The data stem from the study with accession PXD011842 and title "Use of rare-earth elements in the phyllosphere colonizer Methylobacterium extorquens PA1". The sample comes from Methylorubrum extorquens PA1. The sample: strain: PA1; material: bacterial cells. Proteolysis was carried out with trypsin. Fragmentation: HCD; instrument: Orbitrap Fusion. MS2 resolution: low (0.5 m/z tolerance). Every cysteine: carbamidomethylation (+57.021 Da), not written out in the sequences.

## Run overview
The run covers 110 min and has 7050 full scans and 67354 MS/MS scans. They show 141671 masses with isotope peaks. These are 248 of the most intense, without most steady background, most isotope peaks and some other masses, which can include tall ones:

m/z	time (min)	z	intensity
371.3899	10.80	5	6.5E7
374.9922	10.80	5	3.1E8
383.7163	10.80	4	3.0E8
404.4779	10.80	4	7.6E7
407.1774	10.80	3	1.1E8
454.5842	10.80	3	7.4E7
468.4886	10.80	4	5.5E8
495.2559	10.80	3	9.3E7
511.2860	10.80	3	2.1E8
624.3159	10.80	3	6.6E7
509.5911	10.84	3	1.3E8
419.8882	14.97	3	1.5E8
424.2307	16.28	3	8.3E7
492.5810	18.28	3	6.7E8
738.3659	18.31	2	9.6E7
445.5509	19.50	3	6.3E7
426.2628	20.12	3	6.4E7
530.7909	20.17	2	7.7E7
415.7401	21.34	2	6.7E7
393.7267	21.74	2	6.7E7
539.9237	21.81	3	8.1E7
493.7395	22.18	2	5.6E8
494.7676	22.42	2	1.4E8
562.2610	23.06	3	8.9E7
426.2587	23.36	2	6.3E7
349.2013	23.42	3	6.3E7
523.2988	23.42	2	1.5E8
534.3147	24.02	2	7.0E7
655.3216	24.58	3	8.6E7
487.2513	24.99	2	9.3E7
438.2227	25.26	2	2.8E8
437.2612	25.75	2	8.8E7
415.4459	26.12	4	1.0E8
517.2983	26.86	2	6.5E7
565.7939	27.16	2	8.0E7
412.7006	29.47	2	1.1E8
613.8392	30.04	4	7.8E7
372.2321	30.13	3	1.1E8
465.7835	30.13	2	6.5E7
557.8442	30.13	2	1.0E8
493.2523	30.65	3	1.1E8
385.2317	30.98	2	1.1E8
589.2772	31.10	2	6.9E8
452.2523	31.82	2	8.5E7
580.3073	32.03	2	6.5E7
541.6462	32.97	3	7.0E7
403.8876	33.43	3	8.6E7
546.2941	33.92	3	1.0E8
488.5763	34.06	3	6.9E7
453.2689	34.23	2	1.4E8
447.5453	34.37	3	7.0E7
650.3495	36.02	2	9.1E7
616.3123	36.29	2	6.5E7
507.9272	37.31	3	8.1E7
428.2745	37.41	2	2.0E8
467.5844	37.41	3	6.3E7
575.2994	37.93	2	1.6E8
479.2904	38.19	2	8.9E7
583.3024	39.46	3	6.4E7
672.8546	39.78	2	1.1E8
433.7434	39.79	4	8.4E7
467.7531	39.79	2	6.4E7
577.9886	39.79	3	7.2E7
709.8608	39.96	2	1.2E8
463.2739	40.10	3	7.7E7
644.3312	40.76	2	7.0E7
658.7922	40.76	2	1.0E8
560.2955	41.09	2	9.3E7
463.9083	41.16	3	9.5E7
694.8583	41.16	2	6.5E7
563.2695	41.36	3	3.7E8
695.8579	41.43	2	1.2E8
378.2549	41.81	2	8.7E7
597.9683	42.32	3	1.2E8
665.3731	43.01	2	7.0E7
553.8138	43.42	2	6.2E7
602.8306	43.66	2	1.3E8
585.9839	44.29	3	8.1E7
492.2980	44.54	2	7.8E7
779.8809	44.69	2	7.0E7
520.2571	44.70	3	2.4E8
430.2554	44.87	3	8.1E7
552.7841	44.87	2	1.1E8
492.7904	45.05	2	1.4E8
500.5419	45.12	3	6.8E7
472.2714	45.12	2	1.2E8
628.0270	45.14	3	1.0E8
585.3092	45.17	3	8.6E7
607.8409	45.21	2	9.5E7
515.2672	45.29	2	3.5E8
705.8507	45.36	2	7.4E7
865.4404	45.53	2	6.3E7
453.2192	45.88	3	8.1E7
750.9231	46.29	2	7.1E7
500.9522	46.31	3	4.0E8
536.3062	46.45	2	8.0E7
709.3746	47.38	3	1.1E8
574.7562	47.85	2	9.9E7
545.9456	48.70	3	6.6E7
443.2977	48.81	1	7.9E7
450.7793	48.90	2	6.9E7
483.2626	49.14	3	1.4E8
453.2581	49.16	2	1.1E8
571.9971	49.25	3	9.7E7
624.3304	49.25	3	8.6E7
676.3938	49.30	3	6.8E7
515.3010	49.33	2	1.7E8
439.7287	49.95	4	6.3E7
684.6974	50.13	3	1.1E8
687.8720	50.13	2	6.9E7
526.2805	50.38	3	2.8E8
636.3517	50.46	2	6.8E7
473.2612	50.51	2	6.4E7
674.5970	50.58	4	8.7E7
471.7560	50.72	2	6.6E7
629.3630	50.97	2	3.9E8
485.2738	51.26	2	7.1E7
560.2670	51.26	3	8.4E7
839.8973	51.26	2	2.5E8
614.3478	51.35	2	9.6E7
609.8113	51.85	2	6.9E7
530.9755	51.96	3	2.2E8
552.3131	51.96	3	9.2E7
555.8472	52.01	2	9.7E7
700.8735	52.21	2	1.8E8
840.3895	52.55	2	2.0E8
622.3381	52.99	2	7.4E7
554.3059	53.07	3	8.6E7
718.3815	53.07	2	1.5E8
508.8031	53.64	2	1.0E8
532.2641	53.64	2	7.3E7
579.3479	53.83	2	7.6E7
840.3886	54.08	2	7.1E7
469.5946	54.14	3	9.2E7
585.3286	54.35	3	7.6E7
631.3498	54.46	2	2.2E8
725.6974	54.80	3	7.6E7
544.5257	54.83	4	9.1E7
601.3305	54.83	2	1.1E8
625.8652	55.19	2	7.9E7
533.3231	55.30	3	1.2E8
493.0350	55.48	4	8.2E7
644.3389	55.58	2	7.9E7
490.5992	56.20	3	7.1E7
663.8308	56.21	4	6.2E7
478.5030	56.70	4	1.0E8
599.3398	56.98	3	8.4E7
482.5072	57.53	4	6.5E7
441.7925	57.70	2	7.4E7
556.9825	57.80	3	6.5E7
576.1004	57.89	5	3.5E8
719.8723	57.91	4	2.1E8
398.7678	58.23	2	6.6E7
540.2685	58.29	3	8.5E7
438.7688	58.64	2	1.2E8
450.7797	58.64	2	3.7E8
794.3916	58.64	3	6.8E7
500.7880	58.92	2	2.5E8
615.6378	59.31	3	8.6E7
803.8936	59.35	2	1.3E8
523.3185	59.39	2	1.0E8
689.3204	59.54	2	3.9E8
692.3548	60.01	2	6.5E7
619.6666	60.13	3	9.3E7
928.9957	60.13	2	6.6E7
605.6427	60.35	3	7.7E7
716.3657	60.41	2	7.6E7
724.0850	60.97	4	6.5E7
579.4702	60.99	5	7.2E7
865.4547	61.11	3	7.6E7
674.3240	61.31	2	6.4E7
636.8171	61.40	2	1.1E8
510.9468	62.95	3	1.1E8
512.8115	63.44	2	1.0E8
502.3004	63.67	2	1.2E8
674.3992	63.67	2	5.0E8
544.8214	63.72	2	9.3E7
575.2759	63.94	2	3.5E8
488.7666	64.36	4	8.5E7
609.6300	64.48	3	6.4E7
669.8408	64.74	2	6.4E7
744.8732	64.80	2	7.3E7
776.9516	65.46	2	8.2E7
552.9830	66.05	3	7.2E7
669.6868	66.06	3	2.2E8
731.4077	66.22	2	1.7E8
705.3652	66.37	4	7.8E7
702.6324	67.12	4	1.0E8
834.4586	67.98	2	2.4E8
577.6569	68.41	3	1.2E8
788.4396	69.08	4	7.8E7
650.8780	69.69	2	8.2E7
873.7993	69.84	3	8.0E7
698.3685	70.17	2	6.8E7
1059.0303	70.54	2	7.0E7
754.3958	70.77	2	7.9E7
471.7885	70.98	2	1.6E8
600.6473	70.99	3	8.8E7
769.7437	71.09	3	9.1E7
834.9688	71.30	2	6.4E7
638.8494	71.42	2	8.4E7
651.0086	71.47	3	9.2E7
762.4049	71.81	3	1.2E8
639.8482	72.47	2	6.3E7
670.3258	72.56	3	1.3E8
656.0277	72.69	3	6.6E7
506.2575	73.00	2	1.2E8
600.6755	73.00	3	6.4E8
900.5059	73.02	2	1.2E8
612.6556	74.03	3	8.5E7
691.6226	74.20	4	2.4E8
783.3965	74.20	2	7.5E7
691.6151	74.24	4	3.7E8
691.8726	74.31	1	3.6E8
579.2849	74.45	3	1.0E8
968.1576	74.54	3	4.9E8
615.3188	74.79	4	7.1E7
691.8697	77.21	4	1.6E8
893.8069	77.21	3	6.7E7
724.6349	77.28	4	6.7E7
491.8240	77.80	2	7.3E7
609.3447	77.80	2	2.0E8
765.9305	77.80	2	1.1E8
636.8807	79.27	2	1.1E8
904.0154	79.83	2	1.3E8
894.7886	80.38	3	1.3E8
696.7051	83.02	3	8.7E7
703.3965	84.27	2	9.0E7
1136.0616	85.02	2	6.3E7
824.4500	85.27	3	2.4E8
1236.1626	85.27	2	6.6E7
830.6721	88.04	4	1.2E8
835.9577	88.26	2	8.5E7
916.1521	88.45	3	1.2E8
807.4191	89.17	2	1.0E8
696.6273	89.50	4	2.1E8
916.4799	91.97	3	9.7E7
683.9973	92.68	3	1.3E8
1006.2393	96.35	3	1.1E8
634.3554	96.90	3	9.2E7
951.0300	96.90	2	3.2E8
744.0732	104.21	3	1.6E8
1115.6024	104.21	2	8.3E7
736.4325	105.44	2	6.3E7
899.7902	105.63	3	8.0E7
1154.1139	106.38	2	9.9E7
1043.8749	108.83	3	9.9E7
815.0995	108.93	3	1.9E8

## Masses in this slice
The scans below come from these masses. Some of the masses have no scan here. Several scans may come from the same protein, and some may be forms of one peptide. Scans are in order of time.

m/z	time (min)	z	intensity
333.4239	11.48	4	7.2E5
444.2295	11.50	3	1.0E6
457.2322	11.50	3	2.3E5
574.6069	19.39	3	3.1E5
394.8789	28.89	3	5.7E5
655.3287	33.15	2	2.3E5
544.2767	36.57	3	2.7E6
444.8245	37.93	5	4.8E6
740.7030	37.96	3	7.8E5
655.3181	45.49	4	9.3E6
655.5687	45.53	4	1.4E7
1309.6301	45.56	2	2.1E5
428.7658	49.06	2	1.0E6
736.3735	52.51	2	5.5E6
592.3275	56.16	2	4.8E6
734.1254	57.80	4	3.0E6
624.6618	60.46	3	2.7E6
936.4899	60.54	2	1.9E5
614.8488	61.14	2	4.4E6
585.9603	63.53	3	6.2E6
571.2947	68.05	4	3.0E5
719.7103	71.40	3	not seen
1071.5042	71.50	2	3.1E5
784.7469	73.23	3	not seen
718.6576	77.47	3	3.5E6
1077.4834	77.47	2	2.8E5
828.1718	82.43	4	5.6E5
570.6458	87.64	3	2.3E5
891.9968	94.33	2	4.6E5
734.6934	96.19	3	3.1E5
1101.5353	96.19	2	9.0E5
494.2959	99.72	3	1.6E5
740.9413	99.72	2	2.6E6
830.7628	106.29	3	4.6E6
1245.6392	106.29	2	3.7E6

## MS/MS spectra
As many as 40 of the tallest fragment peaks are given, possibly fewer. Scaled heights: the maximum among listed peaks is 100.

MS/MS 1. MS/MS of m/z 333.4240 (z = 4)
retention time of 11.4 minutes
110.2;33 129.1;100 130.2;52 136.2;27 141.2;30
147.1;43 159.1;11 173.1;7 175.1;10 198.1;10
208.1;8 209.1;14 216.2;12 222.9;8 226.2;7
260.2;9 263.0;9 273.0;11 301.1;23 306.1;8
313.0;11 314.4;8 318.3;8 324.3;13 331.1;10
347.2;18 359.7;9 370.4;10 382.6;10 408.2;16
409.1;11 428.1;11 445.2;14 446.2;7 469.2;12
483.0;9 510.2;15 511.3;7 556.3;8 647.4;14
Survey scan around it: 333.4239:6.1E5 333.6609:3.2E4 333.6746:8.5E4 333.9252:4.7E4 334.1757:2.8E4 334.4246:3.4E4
Peptide call: ADSKNPAHYSIK, 0.99
Protein: PepSY domain-containing protein (KEC54_22350, A0AAX3WCC1, Methylorubrum extorquens)
Assigned peaks: 147.1: y1, 260.2: y2, 347.2: y3, 510.2: y4, 647.4: y5, 324.3: y5^2, 359.7: y6^2, 408.2: y7^2, 129.1: y1-H2O, 159.1: a2, 110.2: immonium H, 136.2: immonium Y

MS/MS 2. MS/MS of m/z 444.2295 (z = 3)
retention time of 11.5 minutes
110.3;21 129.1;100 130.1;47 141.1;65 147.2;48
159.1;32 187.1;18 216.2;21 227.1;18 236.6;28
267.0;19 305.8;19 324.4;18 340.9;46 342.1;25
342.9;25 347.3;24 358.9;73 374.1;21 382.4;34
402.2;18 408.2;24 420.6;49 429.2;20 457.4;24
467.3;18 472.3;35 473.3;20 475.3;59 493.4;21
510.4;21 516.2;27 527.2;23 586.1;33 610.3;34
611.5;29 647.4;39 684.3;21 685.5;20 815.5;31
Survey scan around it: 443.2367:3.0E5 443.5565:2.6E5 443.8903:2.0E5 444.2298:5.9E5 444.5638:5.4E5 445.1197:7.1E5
Same neutral mass as scan 1, in a different charge state and at about the same time. Shared peaks include that scan's y1, y3, y4, y5, y5^2 and y7^2.
Peptide call: ADSKNPAHYSIK, 0.99
Protein: PepSY domain-containing protein (KEC54_22350, A0AAX3WCC1, Methylorubrum extorquens)
Assigned peaks: 147.2: y1, 347.3: y3, 510.4: y4, 647.4: y5, 324.4: y5^2, 815.5: y7, 408.2: y7^2, 382.4: y10^3, 420.6: y11^3, 187.1: b2, 402.2: b4, 516.2: b5, 684.3: b7, 129.1: y1-H2O, 527.2: b10-H2O^2, 159.1: a2

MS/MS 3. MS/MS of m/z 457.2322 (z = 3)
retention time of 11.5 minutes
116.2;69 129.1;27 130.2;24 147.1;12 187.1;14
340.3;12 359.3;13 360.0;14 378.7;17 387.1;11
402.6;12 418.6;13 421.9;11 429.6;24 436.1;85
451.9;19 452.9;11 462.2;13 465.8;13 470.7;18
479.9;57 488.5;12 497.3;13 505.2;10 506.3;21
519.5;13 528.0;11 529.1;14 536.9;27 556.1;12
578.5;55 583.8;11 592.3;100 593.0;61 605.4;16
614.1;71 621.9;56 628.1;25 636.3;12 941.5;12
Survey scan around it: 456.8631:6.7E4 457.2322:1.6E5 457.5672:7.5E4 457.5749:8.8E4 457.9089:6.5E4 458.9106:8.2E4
Peptide call: RAQREDTTPQAP, 0.90
Protein: Serine protease (BK022_08940, A0A1S1P1S9, Methylorubrum extorquens)
Assigned peaks: 116.2: y1, 187.1: y2, 614.1: y6, 378.7: b6^2, 429.6: b7^2, 479.9: b8^2, 592.3: b10^2, 628.1: b11^2, 470.7: b8-H2O^2, 129.1: a1

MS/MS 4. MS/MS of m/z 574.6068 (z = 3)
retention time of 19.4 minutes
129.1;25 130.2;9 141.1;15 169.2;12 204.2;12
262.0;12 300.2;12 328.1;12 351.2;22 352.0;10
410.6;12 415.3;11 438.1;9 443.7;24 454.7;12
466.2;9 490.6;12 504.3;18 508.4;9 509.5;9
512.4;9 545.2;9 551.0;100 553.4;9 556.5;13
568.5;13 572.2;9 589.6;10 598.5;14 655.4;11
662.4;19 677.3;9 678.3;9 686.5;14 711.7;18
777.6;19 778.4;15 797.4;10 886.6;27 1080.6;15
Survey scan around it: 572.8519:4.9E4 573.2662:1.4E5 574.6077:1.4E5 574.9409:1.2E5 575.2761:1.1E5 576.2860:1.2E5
Peptide call: APMVKN[Deamidated]GHGPEHDFGK, 0.95
Protein: Inositol-3-phosphate synthase (BK022_13930, A0A1S1P4I2, Methylorubrum extorquens)
Assigned peaks: 204.2: y2, 351.2: y3, 466.2: y4, 415.3: y7^2, 886.6: y8, 443.7: y8^2, 512.4: y9^2, 1080.6: y10, 598.5: y11^2, 662.4: y12^2, 777.6: y14^2, 551.0: y15^3, 169.2: b2, 300.2: b3, 686.5: b13^2, 129.1: y1-H2O, 677.3: b13-H2O^2, 141.1: a2

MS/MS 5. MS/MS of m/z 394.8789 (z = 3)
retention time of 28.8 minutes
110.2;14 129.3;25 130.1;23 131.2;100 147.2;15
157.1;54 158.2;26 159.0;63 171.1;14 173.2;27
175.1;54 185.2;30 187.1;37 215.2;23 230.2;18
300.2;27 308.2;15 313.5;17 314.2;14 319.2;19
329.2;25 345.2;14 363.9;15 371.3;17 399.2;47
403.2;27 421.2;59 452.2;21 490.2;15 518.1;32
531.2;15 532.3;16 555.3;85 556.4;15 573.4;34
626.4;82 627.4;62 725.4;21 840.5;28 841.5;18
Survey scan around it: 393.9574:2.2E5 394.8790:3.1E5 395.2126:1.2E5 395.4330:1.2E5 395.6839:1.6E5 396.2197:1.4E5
Peptide call: SAALDVAGVSHR, 0.99
Protein: ATP-binding cassette domain-containing protein (KEC54_10460, A0AAX3WM80, Methylorubrum extorquens)
Assigned peaks: 175.1: y1, 399.2: y3, 555.3: y5, 626.4: y6, 725.4: y7, 840.5: y8, 421.2: y8^2, 159.0: b2, 230.2: b3, 131.2: a2, 157.1: y1-H2O or y2^2, 110.2: immonium H, 556.4: y5 iso1, 841.5: y8 iso1

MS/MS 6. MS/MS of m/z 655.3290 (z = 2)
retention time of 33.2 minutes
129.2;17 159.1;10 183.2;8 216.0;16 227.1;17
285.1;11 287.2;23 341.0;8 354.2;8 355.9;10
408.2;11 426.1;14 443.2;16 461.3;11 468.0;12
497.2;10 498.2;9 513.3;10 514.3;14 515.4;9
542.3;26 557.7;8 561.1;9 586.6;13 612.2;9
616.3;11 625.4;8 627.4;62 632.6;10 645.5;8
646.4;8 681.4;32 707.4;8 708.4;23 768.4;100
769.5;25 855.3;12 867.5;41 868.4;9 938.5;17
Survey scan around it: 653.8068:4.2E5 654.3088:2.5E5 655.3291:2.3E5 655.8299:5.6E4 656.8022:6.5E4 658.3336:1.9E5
Peptide call: GVTNAVSGYAGGTR, 0.90
Protein: Peptide methionine sulfoxide reductase MsrA (msrA, A0AAX3WMP5, Methylorubrum extorquens)
Assigned peaks: 461.3: y5, 681.4: y7, 341.0: y7^2, 768.4: y8, 867.5: y9, 938.5: y10, 443.2: b5, 542.3: b6, 354.2: b4-H2O, 426.1: b5-NH3, 612.2: b7-NH3, 129.2: a2, 514.3: a6, 769.5: y8 iso1, 868.4: y9 iso1

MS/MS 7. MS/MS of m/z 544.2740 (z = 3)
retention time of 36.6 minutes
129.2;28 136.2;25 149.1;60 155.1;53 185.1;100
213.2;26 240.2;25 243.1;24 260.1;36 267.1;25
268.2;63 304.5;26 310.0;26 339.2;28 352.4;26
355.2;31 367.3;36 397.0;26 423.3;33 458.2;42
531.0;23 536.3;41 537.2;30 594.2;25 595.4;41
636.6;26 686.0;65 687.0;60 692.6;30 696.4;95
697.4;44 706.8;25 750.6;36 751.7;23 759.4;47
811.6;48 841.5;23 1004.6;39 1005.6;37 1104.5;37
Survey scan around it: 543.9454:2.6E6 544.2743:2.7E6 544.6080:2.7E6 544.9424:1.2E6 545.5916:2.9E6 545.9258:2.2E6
Peptide call: LVEHGVNADTGDLYK, 0.99
Protein: PepSY domain-containing protein (KEC54_22350, A0AAX3WCC1, Methylorubrum extorquens)
Assigned peaks: 423.3: y3, 595.4: y5, 696.4: y6, 811.6: y7, 759.4: y14^2, 213.2: b2, 240.2: b4^2, 536.3: b5, 129.2: y1-H2O, 636.6: y12-H2O^2, 185.1: a2, 136.2: immonium Y, 697.4: y6 iso1

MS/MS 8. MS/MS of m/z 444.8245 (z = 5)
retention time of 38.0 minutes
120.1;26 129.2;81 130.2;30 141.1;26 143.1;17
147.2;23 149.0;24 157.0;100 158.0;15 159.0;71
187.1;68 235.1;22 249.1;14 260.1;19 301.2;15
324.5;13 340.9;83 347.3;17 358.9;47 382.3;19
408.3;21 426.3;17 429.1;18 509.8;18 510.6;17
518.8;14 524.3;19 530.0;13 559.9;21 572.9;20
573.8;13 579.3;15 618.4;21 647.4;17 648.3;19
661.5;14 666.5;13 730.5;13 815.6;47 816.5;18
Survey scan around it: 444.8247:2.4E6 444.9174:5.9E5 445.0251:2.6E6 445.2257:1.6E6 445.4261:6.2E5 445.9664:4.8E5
Relative to scan 1, the neutral mass is about 889.42 Da heavier. The peaks in common include that scan's y1, y2, y3, y5 and y7^2.
Peptide call: AIDADFEKADSKNPAHYSIK, 0.90
Protein: PepSY domain-containing protein (KEC54_22350, A0AAX3WCC1, Methylorubrum extorquens)
Assigned peaks: 147.2: y1, 260.1: y2, 347.3: y3, 647.4: y5, 815.6: y7, 408.3: y7^2, 572.9: y10^2, 579.3: y15^3, 129.2: y1-H2O, 157.0: a2, 120.1: immonium F, 816.5: y7 iso1

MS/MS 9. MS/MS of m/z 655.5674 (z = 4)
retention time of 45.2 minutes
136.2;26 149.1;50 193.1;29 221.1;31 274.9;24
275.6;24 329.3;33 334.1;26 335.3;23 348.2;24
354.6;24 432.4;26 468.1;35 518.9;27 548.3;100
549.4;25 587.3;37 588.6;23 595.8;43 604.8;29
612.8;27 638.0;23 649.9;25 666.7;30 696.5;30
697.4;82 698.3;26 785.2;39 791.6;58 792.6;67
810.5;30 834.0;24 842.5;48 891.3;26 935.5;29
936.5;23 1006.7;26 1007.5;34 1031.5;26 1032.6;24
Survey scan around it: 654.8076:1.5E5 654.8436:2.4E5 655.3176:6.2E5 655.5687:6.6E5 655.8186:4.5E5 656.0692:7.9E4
Peptide call: LVEHGVNADTGDLYKSENQPFER at M+1, 0.25; or LVEHGVNADTGDLYKSEN[Deamidated]QPFER, 0.20; or LVEHGVNADTGDLYKSENQ[Deamidated]PFER, 0.10
Protein: PepSY domain-containing protein (KEC54_22350, A0AAX3WCC1, Methylorubrum extorquens), if the peptide is right
Assigned peaks (first sequence): 548.3: y4, 274.9: y4^2, 1006.7: y8, 791.6: y13^2, 842.5: y14^2, 468.1: b9^2, 518.9: b10^2, 604.8: b12^2, 595.8: b12-H2O^2, 935.5: b9 or y16^2, 136.2: immonium Y, 549.4: y4 iso1

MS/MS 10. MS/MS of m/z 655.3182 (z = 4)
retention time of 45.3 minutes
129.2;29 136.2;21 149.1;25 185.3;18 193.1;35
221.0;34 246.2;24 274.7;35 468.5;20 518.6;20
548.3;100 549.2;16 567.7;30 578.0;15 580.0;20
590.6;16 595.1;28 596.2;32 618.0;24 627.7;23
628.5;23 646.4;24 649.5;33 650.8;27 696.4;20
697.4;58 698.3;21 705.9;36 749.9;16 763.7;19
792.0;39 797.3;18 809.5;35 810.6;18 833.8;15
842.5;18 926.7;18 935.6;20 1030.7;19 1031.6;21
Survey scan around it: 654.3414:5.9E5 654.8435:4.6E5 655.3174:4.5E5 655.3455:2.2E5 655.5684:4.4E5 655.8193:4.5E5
Peptide call: LVEHGVNADTGDLYKSENQPFER, 0.90
Protein: PepSY domain-containing protein (KEC54_22350, A0AAX3WCC1, Methylorubrum extorquens)
Assigned peaks: 548.3: y4, 274.7: y4^2, 649.5: y10^2, 705.9: y11^2, 763.7: y12^2, 792.0: y13^2, 842.5: y14^2, 468.5: b9^2, 185.3: a2, 567.7: b16^3 or y9^2, 935.6: y16^2 or b9, 136.2: immonium Y, 549.2: y4 iso1

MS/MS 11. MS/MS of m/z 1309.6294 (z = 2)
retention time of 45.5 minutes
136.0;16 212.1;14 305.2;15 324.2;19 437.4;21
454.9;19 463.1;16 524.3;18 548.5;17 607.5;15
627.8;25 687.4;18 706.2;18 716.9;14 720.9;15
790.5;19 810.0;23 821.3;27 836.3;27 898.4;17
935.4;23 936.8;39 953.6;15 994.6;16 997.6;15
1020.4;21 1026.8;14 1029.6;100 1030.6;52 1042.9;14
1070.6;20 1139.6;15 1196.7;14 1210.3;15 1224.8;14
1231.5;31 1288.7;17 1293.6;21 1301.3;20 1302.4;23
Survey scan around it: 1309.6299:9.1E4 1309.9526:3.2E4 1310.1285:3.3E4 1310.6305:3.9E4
Peptide call: LVEHGVNADTGDLYKSENQPFER, 0.60
Protein: PepSY domain-containing protein (KEC54_22350, A0AAX3WCC1, Methylorubrum extorquens), if the peptide is right
Assigned peaks: 548.5: y4, 790.5: y6, 706.2: y11^2, 1070.6: y19^2, 324.2: b3-H2O, 607.5: a6, 935.4: b9 or y16^2, 136.0: immonium Y

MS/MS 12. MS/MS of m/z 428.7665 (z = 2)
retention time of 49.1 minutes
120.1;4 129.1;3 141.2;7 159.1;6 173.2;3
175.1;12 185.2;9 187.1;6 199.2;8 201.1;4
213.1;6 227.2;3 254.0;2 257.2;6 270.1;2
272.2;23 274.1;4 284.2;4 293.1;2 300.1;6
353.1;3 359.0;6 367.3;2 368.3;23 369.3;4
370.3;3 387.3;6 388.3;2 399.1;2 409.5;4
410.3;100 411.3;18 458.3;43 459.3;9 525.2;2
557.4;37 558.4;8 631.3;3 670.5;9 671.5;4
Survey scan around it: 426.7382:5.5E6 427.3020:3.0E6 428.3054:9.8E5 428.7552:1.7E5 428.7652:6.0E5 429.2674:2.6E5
Peptide call: ADIVAIVR, 0.99
Protein: ATP-binding cassette domain-containing protein (KEC54_10460, A0AAX3WM80, Methylorubrum extorquens)
Assigned peaks: 175.1: y1, 274.1: y2, 387.3: y3, 458.3: y4, 557.4: y5, 670.5: y6, 187.1: b2, 300.1: b3, 257.2: y2-NH3, 159.1: a2, 272.2: a3, 388.3: y3 iso1, 459.3: y4 iso1, 558.4: y5 iso1, 671.5: y6 iso1

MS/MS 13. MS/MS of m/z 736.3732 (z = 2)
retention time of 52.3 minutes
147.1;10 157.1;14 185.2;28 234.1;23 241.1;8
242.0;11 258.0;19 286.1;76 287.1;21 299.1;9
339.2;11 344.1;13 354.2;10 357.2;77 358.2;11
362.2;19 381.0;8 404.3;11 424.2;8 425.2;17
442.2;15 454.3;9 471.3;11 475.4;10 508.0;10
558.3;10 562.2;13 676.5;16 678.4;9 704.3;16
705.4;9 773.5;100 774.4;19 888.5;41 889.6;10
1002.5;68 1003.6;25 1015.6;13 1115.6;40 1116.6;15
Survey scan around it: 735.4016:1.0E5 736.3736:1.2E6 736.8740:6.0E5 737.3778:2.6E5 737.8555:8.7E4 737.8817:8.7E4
Peptide call: DGLALNDPNSLQSK, 0.99
Protein: Inositol-3-phosphate synthase (BK022_13930, A0A1S1P4I2, Methylorubrum extorquens)
Assigned peaks: 147.1: y1, 234.1: y2, 362.2: y3, 475.4: y4, 562.2: y5, 676.5: y6, 773.5: y7, 888.5: y8, 1002.5: y9, 1115.6: y10, 558.3: y10^2, 286.1: b3, 357.2: b4, 344.1: y3-H2O, 339.2: b4-H2O, 258.0: a3, 442.2: a5, 358.2: b4 iso1, 774.4: y7 iso1, 889.6: y8 iso1, 1003.6: y9 iso1, 1116.6: y10 iso1

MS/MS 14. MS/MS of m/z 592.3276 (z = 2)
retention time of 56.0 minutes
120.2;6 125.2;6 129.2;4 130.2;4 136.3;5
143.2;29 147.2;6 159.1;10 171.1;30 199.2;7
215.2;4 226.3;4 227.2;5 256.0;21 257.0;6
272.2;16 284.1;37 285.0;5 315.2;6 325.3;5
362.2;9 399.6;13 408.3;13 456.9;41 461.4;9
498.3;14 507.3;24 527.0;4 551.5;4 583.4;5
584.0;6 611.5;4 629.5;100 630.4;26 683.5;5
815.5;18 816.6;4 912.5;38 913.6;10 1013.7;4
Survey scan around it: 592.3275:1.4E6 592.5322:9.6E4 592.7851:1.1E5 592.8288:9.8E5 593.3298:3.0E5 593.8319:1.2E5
Peptide call: GITPWPAVGSAK, 0.99
Protein: Inositol-3-phosphate synthase (BK022_13930, A0A1S1P4I2, Methylorubrum extorquens)
Assigned peaks: 147.2: y1, 362.2: y4, 461.4: y5, 629.5: y7, 315.2: y7^2, 815.5: y8, 408.3: y8^2, 912.5: y9, 456.9: y9^2, 1013.7: y10, 507.3: y10^2, 171.1: b2, 272.2: b3, 129.2: y1-H2O, 130.2: y1-NH3, 611.5: y7-H2O, 498.3: y10-H2O^2, 143.2: a2, 583.4: precursor-H2O^2, 159.1: immonium W, 630.4: y7 iso1, 816.6: y8 iso1, 913.6: y9 iso1

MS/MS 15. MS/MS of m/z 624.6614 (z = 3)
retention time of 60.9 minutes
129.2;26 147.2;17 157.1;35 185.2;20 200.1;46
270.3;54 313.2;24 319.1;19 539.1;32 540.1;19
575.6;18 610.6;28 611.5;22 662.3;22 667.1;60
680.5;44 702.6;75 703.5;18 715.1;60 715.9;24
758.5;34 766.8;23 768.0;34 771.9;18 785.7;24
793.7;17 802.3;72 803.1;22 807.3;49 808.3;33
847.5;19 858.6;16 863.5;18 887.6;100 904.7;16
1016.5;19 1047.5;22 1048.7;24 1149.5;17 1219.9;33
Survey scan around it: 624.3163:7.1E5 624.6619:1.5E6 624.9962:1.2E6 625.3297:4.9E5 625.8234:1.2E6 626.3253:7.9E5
Peptide call: VGLAQAIATAEGKAEGEEK, 0.99
Protein: PepSY domain-containing protein (KEC54_22350, A0AAX3WCC1, Methylorubrum extorquens)
Assigned peaks: 147.2: y1, 662.3: y6, 847.5: y8, 1047.5: y10, 610.6: y12^2, 667.1: y13^2, 702.6: y14^2, 766.8: y15^2, 802.3: y16^2, 858.6: y17^2, 157.1: b2, 270.3: b3, 863.5: b18^2, 129.2: a2 or y1-H2O

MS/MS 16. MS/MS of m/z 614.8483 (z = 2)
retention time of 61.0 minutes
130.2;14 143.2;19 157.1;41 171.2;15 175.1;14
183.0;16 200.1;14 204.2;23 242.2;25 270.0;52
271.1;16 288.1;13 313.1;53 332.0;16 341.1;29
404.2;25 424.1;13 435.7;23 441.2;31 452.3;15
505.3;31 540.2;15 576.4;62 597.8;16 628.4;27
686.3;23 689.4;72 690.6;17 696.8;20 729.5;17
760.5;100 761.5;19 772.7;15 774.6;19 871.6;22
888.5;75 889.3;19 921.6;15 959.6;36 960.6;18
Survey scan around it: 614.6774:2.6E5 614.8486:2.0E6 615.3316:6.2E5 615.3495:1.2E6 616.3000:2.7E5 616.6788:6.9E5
Against scan 15, the neutral mass is about 643.28 Da lighter. Recurring here: scan 15's b2 and b3. Moved by the same mass: scan 15's y8 to 204.2 (y2 here), y10 to 404.2 (y4 here).
Peptide call: VGLAQAIATAEGK, 0.99
Protein: PepSY domain-containing protein (KEC54_22350, A0AAX3WCC1, Methylorubrum extorquens)
Assigned peaks: 204.2: y2, 404.2: y4, 505.3: y5, 576.4: y6, 689.4: y7, 760.5: y8, 888.5: y9, 959.6: y10, 157.1: b2, 270.0: b3, 341.1: b4, 540.2: b6, 130.2: y1-NH3, 452.3: b5-NH3, 242.2: a3, 761.5: y8 iso1, 889.3: y9 iso1, 960.6: y10 iso1

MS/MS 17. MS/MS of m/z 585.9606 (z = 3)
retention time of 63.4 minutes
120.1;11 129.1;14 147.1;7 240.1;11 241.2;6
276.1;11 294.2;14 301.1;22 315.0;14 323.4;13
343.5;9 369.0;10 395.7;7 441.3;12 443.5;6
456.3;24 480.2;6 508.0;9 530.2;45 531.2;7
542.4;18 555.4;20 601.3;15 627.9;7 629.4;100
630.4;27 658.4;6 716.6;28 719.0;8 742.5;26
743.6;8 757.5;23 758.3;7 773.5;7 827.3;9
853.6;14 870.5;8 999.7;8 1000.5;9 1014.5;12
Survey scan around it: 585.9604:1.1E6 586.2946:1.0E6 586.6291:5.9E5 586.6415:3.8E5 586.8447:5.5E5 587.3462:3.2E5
Peptide call: SRGDGGVQEQLSTFFK, 0.99
Protein: Inositol-3-phosphate synthase (BK022_13930, A0A1S1P4I2, Methylorubrum extorquens)
Assigned peaks: 147.1: y1, 294.2: y2, 441.3: y3, 542.4: y4, 742.5: y6, 870.5: y7, 999.7: y8, 301.1: b3, 530.2: b6, 757.5: b8, 1014.5: b10, 508.0: b10^2, 658.4: b13^2, 129.1: y1-H2O, 276.1: y2-H2O, 853.6: y7-NH3, 456.3: b5-NH3, 555.4: b11-H2O^2 or y9-H2O^2, 629.4: y5 or b7, 120.1: immonium F, 531.2: b6 iso1, 743.6: y6 iso1, 758.3: b8 iso1

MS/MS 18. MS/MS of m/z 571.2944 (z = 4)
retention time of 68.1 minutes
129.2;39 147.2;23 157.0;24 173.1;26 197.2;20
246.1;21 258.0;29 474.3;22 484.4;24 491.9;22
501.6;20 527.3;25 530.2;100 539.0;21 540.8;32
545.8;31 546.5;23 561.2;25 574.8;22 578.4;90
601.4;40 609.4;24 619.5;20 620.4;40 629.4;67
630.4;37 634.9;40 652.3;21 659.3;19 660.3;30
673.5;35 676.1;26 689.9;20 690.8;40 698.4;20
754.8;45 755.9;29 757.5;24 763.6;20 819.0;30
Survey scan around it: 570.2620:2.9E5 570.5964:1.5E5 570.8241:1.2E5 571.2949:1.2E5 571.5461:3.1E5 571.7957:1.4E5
Relative to scan 17, the neutral mass is about 526.29 Da heavier. The peaks in common include that scan's b6, b8 and y1.
Peptide call: SRGDGGVQEQLSTFFKAPMVK, 0.99
Protein: Inositol-3-phosphate synthase (BK022_13930, A0A1S1P4I2, Methylorubrum extorquens)
Assigned peaks: 147.2: y1, 474.3: y4, 673.5: y6, 484.4: y8^2, 578.4: y10^2, 634.9: y11^2, 763.6: y13^2, 530.2: b6, 629.4: b7, 757.5: b8, 129.2: y1-H2O, 527.3: y5-H2O, 689.9: y12-H2O^2, 601.4: a7

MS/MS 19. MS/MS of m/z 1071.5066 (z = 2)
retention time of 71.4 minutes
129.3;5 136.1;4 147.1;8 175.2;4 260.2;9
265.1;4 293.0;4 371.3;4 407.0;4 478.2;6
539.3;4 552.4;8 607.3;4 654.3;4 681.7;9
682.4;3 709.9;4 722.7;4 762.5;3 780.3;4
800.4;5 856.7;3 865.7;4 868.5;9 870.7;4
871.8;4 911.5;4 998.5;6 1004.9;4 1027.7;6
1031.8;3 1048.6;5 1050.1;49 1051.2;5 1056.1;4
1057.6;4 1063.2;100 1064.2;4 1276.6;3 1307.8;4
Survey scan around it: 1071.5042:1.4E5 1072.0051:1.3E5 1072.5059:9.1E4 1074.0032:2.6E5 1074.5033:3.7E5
Peptide call: [Carbamyl]-AYEAEVEREGNAVEYEIK, 0.85
Protein: PepSY domain-containing protein (KEC54_22350, A0AAX3WCC1, Methylorubrum extorquens)
Assigned peaks: 147.1: y1, 552.4: y4, 780.3: y6, 1307.8: y11, 654.3: y11^2, 868.5: y15^2, 407.0: b3, 478.2: b4, 607.3: b5, 371.3: y3-H2O, 762.5: y6-H2O, 260.2: y2 or b2-H2O, 681.7: b12^2 or y5, 136.1: immonium Y

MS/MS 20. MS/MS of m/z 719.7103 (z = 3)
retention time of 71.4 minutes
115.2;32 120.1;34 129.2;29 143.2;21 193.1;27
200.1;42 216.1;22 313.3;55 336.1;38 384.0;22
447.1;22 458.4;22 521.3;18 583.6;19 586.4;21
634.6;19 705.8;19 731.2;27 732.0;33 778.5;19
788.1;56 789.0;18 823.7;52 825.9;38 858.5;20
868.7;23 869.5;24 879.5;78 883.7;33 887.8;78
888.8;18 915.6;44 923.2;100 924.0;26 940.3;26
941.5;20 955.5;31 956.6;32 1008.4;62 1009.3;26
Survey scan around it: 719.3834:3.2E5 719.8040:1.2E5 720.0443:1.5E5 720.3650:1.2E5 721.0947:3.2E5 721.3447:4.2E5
Peptide call: [Carbamyl]-VGLAQAIATAEGKAEGEEKGGK, 0.40
Protein: PepSY domain-containing protein (KEC54_22350, A0AAX3WCC1, Methylorubrum extorquens), if the peptide is right
Assigned peaks: 731.2: y15^2, 788.1: y16^2, 823.7: y17^2, 887.8: y18^2, 923.2: y19^2, 1008.4: y21^2, 143.2: b1, 200.1: b2, 313.3: b3, 583.6: b6, 868.7: b9, 129.2: y1-H2O, 940.3: b19-H2O^2, 115.2: a1

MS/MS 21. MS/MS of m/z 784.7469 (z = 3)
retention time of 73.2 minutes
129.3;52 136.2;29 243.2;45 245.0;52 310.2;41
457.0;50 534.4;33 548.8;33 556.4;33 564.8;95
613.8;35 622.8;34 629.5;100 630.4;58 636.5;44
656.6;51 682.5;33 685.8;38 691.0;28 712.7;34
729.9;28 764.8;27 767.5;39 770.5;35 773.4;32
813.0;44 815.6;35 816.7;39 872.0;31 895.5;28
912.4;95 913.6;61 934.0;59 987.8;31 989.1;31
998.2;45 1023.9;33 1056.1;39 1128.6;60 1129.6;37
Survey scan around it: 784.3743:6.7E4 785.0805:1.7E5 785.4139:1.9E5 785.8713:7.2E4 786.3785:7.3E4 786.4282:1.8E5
Relative to scan 14, this peptide measures about 1168.58 Da heavier. Recurring here: that scan's y7, y8, y9 and y9^2.
Peptide call: EDIENGAQALKGITPWPAVGSAK, 0.90
Protein: Inositol-3-phosphate synthase (BK022_13930, A0A1S1P4I2, Methylorubrum extorquens)
Assigned peaks: 629.5: y7, 815.6: y8, 912.4: y9, 457.0: y9^2, 656.6: y13^2, 934.0: y19^2, 622.8: y19^3, 998.2: y20^2, 245.0: b2, 613.8: b12^2, 895.5: y9-NH3

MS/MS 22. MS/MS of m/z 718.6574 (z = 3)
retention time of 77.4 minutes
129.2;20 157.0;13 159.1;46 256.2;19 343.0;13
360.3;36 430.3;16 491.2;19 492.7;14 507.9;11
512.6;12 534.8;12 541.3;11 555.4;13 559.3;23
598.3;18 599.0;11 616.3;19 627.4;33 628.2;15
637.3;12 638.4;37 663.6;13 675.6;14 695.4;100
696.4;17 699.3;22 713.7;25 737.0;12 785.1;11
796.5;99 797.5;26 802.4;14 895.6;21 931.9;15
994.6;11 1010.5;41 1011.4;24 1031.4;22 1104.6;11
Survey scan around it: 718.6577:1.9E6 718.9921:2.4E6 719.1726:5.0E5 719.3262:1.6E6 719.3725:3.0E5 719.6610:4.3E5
Peptide call: GDDKEAWDNIDVTGFMGQR, 0.99
Protein: Inositol-3-phosphate synthase (BK022_13930, A0A1S1P4I2, Methylorubrum extorquens)
Assigned peaks: 360.3: y3, 491.2: y4, 638.4: y5, 695.4: y6, 796.5: y7, 895.6: y8, 1010.5: y9, 616.3: b6, 802.4: b7, 1031.4: b9, 598.3: b6-H2O, 159.1: immonium W, 696.4: y6 iso1, 797.5: y7 iso1, 1011.4: y9 iso1

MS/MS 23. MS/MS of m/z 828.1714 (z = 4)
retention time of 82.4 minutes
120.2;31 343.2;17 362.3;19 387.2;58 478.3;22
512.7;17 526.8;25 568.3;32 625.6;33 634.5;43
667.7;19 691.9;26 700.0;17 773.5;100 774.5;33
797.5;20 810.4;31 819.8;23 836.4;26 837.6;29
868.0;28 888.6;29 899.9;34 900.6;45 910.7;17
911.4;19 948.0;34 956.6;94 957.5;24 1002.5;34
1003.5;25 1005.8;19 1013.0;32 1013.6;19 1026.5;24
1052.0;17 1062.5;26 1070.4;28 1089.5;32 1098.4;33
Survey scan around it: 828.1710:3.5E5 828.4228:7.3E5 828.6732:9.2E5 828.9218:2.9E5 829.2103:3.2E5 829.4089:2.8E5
Compared with scan 13, the neutral mass is about 1837.92 Da heavier. Recurring here: that scan's y3, y7, y8 and y9.
Peptide call: QLHVDGWFSTNILGNRDGLALNDPNSLQSK, 0.90
Protein: Inositol-3-phosphate synthase (BK022_13930, A0A1S1P4I2, Methylorubrum extorquens)
Assigned peaks: 362.3: y3, 773.5: y7, 387.2: y7^2, 888.6: y8, 1002.5: y9, 899.9: y17^2, 956.6: y18^2, 1013.0: y19^2, 478.3: b4, 836.4: b7, 700.0: b12^2, 1062.5: b19^2, 1098.4: b20^2, 1026.5: b28^3, 1070.4: y20^2 or b9, 120.2: immonium F, 774.5: y7 iso1, 1003.5: y9 iso1

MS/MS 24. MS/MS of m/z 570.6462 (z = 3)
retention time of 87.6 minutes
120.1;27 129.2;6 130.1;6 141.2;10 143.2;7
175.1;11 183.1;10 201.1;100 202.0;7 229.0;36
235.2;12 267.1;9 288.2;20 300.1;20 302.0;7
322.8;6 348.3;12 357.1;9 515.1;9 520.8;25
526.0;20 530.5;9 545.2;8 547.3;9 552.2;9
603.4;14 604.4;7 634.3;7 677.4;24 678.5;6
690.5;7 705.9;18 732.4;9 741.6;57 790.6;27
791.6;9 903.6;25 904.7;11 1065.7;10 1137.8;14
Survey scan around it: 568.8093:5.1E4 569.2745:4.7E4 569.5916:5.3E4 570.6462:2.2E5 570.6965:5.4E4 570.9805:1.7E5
Peptide call: DLAASDPHLLFLEIR, 0.99
Protein: GNAT family N-acetyltransferase (KEC54_22130, A0AAX3WGA3, Methylorubrum extorquens)
Assigned peaks: 175.1: y1, 288.2: y2, 530.5: y4, 677.4: y5, 790.6: y6, 903.6: y7, 520.8: y8^2, 1137.8: y9, 705.9: y12^2, 741.6: y13^2, 229.0: b2, 300.1: b3, 732.4: y13-H2O^2, 201.1: a2, 545.2: a6, 120.1: immonium F, 678.5: y5 iso1, 791.6: y6 iso1, 904.7: y7 iso1

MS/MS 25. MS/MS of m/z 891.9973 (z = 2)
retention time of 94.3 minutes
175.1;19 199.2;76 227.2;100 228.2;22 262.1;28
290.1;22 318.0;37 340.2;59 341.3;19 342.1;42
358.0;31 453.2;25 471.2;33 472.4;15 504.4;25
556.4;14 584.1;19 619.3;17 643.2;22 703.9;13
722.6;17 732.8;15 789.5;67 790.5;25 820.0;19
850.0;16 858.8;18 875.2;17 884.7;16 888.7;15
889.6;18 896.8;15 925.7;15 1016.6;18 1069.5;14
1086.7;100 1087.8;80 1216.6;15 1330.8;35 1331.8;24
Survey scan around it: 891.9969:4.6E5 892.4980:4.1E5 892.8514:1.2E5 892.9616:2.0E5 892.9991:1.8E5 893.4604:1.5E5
Peptide call: LLLLDEPTVGLDLESR, 0.99
Protein: ATP-binding cassette domain-containing protein (KEC54_10460, A0AAX3WM80, Methylorubrum extorquens)
Assigned peaks: 175.1: y1, 262.1: y2, 504.4: y4, 619.3: y5, 789.5: y7, 888.7: y8, 1086.7: y10, 1330.8: y12, 722.6: y13^2, 227.2: b2, 340.2: b3, 453.2: b4, 1069.5: y10-NH3, 199.2: a2, 790.5: y7 iso1, 1087.8: y10 iso1, 1331.8: y12 iso1

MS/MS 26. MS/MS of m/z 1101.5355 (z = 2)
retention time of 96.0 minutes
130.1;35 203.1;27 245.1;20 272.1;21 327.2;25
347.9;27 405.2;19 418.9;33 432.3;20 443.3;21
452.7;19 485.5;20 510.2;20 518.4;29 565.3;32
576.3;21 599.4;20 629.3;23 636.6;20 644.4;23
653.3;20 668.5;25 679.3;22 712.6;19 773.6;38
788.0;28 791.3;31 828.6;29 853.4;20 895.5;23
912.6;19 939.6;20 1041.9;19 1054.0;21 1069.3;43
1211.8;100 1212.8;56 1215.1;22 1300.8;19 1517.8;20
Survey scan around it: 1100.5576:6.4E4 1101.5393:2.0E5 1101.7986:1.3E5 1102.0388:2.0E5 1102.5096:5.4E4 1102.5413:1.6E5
Peptide call: GLDSSDESISPAMLYAYAAIK, 0.90
Protein: Inositol-3-phosphate synthase (BK022_13930, A0A1S1P4I2, Methylorubrum extorquens)
Assigned peaks: 565.3: y5, 636.6: y6, 912.6: y8, 1211.8: y11, 791.3: b8, 130.1: y1-NH3, 895.5: y8-NH3, 432.3: a5, 1212.8: y11 iso1

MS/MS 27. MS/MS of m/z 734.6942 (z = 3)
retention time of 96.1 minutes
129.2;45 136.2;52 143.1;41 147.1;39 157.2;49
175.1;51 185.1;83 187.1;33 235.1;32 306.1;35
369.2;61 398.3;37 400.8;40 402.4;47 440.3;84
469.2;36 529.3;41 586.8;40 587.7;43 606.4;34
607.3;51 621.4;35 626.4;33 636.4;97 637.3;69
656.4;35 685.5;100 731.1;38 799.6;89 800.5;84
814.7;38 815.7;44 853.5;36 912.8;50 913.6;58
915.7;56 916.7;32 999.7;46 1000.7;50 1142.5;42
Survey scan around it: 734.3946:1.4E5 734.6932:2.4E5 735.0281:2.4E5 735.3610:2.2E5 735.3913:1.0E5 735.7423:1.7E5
Peptide call: GLDSSDESISPAMLYAYAAIK, 0.90
Protein: Inositol-3-phosphate synthase (BK022_13930, A0A1S1P4I2, Methylorubrum extorquens)
Assigned peaks: 147.1: y1, 402.4: y4, 636.4: y6, 799.6: y7, 912.8: y8, 606.4: y11^2, 814.7: y15^2, 915.7: y17^2, 143.1: a2, 136.2: immonium Y

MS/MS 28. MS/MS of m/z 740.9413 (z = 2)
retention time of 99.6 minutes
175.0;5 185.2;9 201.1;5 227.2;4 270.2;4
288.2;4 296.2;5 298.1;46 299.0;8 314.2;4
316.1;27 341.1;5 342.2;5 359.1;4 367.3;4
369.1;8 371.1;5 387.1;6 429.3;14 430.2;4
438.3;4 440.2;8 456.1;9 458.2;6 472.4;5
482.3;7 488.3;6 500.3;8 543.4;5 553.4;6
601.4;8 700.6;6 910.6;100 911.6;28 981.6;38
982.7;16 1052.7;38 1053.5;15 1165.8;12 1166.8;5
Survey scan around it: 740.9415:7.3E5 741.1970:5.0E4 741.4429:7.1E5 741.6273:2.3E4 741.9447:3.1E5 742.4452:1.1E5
Peptide call: DSILAAPLVIEIAR, 0.99
Protein: Inositol-3-phosphate synthase (BK022_13930, A0A1S1P4I2, Methylorubrum extorquens)
Assigned peaks: 488.3: y4, 601.4: y5, 700.6: y6, 910.6: y8, 456.1: y8^2, 981.6: y9, 1052.7: y10, 1165.8: y11, 316.1: b3, 429.3: b4, 500.3: b5, 185.2: b2-H2O, 298.1: b3-H2O, 482.3: b5-H2O, 553.4: b6-H2O, 288.2: a3, 472.4: a5, 543.4: a6, 430.2: b4 iso1, 911.6: y8 iso1, 982.7: y9 iso1, 1053.5: y10 iso1, 1166.8: y11 iso1

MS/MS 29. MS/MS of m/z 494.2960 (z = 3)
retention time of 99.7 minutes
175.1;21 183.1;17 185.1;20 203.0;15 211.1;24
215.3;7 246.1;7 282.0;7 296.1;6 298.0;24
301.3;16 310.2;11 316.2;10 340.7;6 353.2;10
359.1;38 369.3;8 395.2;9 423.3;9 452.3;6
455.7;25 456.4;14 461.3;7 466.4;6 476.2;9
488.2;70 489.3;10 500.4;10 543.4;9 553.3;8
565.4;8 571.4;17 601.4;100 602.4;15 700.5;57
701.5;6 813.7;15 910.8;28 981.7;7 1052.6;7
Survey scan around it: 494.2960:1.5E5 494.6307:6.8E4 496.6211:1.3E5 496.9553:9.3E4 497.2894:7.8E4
The same neutral mass as scan 28, at another charge and at about the same time. Recurring here: that scan's b5, y4, y5, y6, y8, y8^2, y9 and y10.
Peptide call: DSILAAPLVIEIAR, 0.99
Protein: Inositol-3-phosphate synthase (BK022_13930, A0A1S1P4I2, Methylorubrum extorquens)
Assigned peaks: 175.1: y1, 246.1: y2, 359.1: y3, 488.2: y4, 601.4: y5, 301.3: y5^2, 700.5: y6, 910.8: y8, 455.7: y8^2, 981.7: y9, 1052.6: y10, 203.0: b2, 316.2: b3, 215.3: b4^2, 500.4: b5, 571.4: b6, 185.1: b2-H2O, 543.4: a6, 489.3: y4 iso1, 602.4: y5 iso1, 701.5: y6 iso1

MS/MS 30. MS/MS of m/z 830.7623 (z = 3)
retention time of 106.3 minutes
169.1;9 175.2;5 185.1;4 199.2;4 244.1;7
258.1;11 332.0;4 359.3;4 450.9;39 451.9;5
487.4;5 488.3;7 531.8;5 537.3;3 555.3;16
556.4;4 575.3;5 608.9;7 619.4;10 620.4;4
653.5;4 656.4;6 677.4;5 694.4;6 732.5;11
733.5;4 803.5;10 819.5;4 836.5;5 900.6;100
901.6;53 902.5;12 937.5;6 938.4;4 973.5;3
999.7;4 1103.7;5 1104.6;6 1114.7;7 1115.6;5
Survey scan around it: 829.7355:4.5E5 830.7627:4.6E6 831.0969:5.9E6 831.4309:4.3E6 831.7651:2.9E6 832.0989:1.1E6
Peptide call: SGVPYANFTPSIAADVPALMELAR, 0.99
Protein: Inositol-3-phosphate synthase (BK022_13930, A0A1S1P4I2, Methylorubrum extorquens)
Assigned peaks: 175.2: y1, 359.3: y3, 488.3: y4, 619.4: y5, 732.5: y6, 803.5: y7, 900.6: y8, 450.9: y8^2, 999.7: y9, 1114.7: y10, 244.1: b3, 575.3: b6, 836.5: b8, 937.5: b9, 653.5: b13^2, 1104.6: b11-NH3, 608.9: b12-H2O^2, 620.4: y5 iso1, 733.5: y6 iso1, 938.4: b9 iso1, 1115.6: y10 iso1

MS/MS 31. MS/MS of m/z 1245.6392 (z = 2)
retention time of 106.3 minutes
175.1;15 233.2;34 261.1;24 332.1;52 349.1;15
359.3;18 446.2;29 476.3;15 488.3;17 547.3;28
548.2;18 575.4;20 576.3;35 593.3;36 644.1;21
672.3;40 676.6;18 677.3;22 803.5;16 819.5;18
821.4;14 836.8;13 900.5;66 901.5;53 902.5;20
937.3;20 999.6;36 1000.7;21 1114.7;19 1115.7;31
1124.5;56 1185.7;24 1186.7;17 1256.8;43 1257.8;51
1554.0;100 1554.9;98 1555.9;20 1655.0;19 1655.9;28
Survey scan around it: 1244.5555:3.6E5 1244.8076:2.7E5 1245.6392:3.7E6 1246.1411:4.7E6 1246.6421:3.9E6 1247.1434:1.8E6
The same neutral mass as scan 30, at another charge and at about the same time. The peaks in common include scan 30's b9, y1, y3, y4, y7, y8, y9 and y10.
Peptide call: SGVPYANFTPSIAADVPALMELAR, 0.99
Protein: Inositol-3-phosphate synthase (BK022_13930, A0A1S1P4I2, Methylorubrum extorquens)
Assigned peaks: 175.1: y1, 359.3: y3, 488.3: y4, 803.5: y7, 900.5: y8, 999.6: y9, 1114.7: y10, 1185.7: y11, 1256.8: y12, 1554.0: y15, 1655.0: y16, 1124.5: y21^2, 575.4: b6, 937.3: b9, 676.6: y13-H2O^2, 672.3: b7-NH3, 819.5: b8-NH3, 476.3: a5, 547.3: a6, 1000.7: y9 iso1, 1186.7: y11 iso1, 1554.9: y15 iso1

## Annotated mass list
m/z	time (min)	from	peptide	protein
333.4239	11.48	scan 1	ADSKNPAHYSIK	PepSY domain-containing protein (A0AAX3WCC1)
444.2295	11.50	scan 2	ADSKNPAHYSIK	PepSY domain-containing protein (A0AAX3WCC1)
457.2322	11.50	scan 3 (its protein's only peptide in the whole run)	RAQREDTTPQAP	Serine protease (A0A1S1P1S9) (rests on one peptide)
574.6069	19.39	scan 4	APMVKN[Deamidated]GHGPEHDFGK	Inositol-3-phosphate synthase (A0A1S1P4I2)
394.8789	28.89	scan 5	SAALDVAGVSHR	ATP-binding cassette domain-containing protein (A0AAX3WM80)
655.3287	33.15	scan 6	GVTNAVSGYAGGTR	msrA
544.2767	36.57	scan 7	LVEHGVNADTGDLYK	PepSY domain-containing protein (A0AAX3WCC1)
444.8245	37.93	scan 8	AIDADFEKADSKNPAHYSIK	PepSY domain-containing protein (A0AAX3WCC1)
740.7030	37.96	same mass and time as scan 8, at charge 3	AIDADFEKADSKNPAHYSIK	PepSY domain-containing protein (A0AAX3WCC1)
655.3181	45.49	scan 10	LVEHGVNADTGDLYKSENQPFER	PepSY domain-containing protein (A0AAX3WCC1)
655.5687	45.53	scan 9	LVEHGVNADTGDLYKSENQPFER at M+1 (only a guess)	PepSY domain-containing protein (A0AAX3WCC1), if the peptide is right
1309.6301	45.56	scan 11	LVEHGVNADTGDLYKSENQPFER (uncertain)	PepSY domain-containing protein (A0AAX3WCC1), if the peptide is right
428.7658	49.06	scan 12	ADIVAIVR	ATP-binding cassette domain-containing protein (A0AAX3WM80)
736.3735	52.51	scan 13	DGLALNDPNSLQSK	Inositol-3-phosphate synthase (A0A1S1P4I2)
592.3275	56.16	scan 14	GITPWPAVGSAK	Inositol-3-phosphate synthase (A0A1S1P4I2)
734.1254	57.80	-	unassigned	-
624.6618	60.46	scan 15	VGLAQAIATAEGKAEGEEK	PepSY domain-containing protein (A0AAX3WCC1)
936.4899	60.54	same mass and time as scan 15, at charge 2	VGLAQAIATAEGKAEGEEK	PepSY domain-containing protein (A0AAX3WCC1)
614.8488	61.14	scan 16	VGLAQAIATAEGK	PepSY domain-containing protein (A0AAX3WCC1)
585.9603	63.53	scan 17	SRGDGGVQEQLSTFFK	Inositol-3-phosphate synthase (A0A1S1P4I2)
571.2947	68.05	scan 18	SRGDGGVQEQLSTFFKAPMVK	Inositol-3-phosphate synthase (A0A1S1P4I2)
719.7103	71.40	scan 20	[Carbamyl]-VGLAQAIATAEGKAEGEEKGGK (only a guess)	PepSY domain-containing protein (A0AAX3WCC1), if the peptide is right
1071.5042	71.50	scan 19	[Carbamyl]-AYEAEVEREGNAVEYEIK	PepSY domain-containing protein (A0AAX3WCC1)
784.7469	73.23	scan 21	EDIENGAQALKGITPWPAVGSAK	Inositol-3-phosphate synthase (A0A1S1P4I2)
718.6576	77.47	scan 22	GDDKEAWDNIDVTGFMGQR	Inositol-3-phosphate synthase (A0A1S1P4I2)
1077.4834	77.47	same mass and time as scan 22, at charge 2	GDDKEAWDNIDVTGFMGQR	Inositol-3-phosphate synthase (A0A1S1P4I2)
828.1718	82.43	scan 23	QLHVDGWFSTNILGNRDGLALNDPNSLQSK	Inositol-3-phosphate synthase (A0A1S1P4I2)
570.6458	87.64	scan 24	DLAASDPHLLFLEIR	GNAT family N-acetyltransferase (A0AAX3WGA3)
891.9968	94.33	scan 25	LLLLDEPTVGLDLESR	ATP-binding cassette domain-containing protein (A0AAX3WM80)
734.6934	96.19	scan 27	GLDSSDESISPAMLYAYAAIK	Inositol-3-phosphate synthase (A0A1S1P4I2)
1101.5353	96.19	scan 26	GLDSSDESISPAMLYAYAAIK	Inositol-3-phosphate synthase (A0A1S1P4I2)
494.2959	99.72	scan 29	DSILAAPLVIEIAR	Inositol-3-phosphate synthase (A0A1S1P4I2)
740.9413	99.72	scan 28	DSILAAPLVIEIAR	Inositol-3-phosphate synthase (A0A1S1P4I2)
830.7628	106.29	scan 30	SGVPYANFTPSIAADVPALMELAR	Inositol-3-phosphate synthase (A0A1S1P4I2)
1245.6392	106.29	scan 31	SGVPYANFTPSIAADVPALMELAR	Inositol-3-phosphate synthase (A0A1S1P4I2)

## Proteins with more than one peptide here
- Scans 1, 2, 7, 8, 10, 15, 16 and 19: 7 peptides of PepSY domain-containing protein (KEC54_22350, A0AAX3WCC1, Methylorubrum extorquens). These scans cover residues 63-81, 85-104, 112-134 and 167-184 of its 205 residues. Scans 9, 11 and 20 may belong here too.
- Scans 4, 13, 14, 17, 18, 21, 22, 23, 26, 27, 28, 29, 30 and 31: 11 peptides of Inositol-3-phosphate synthase (BK022_13930, A0A1S1P4I2, Methylorubrum extorquens). These scans cover residues 82-104, 171-215, 245-274, 304-322, 333-346 and 353-384 of its 397 residues.
- Scans 5, 12 and 25: 3 peptides of ATP-binding cassette domain-containing protein (KEC54_10460, A0AAX3WM80, Methylorubrum extorquens). These scans cover residues 2-13 and 156-179 of its 249 residues.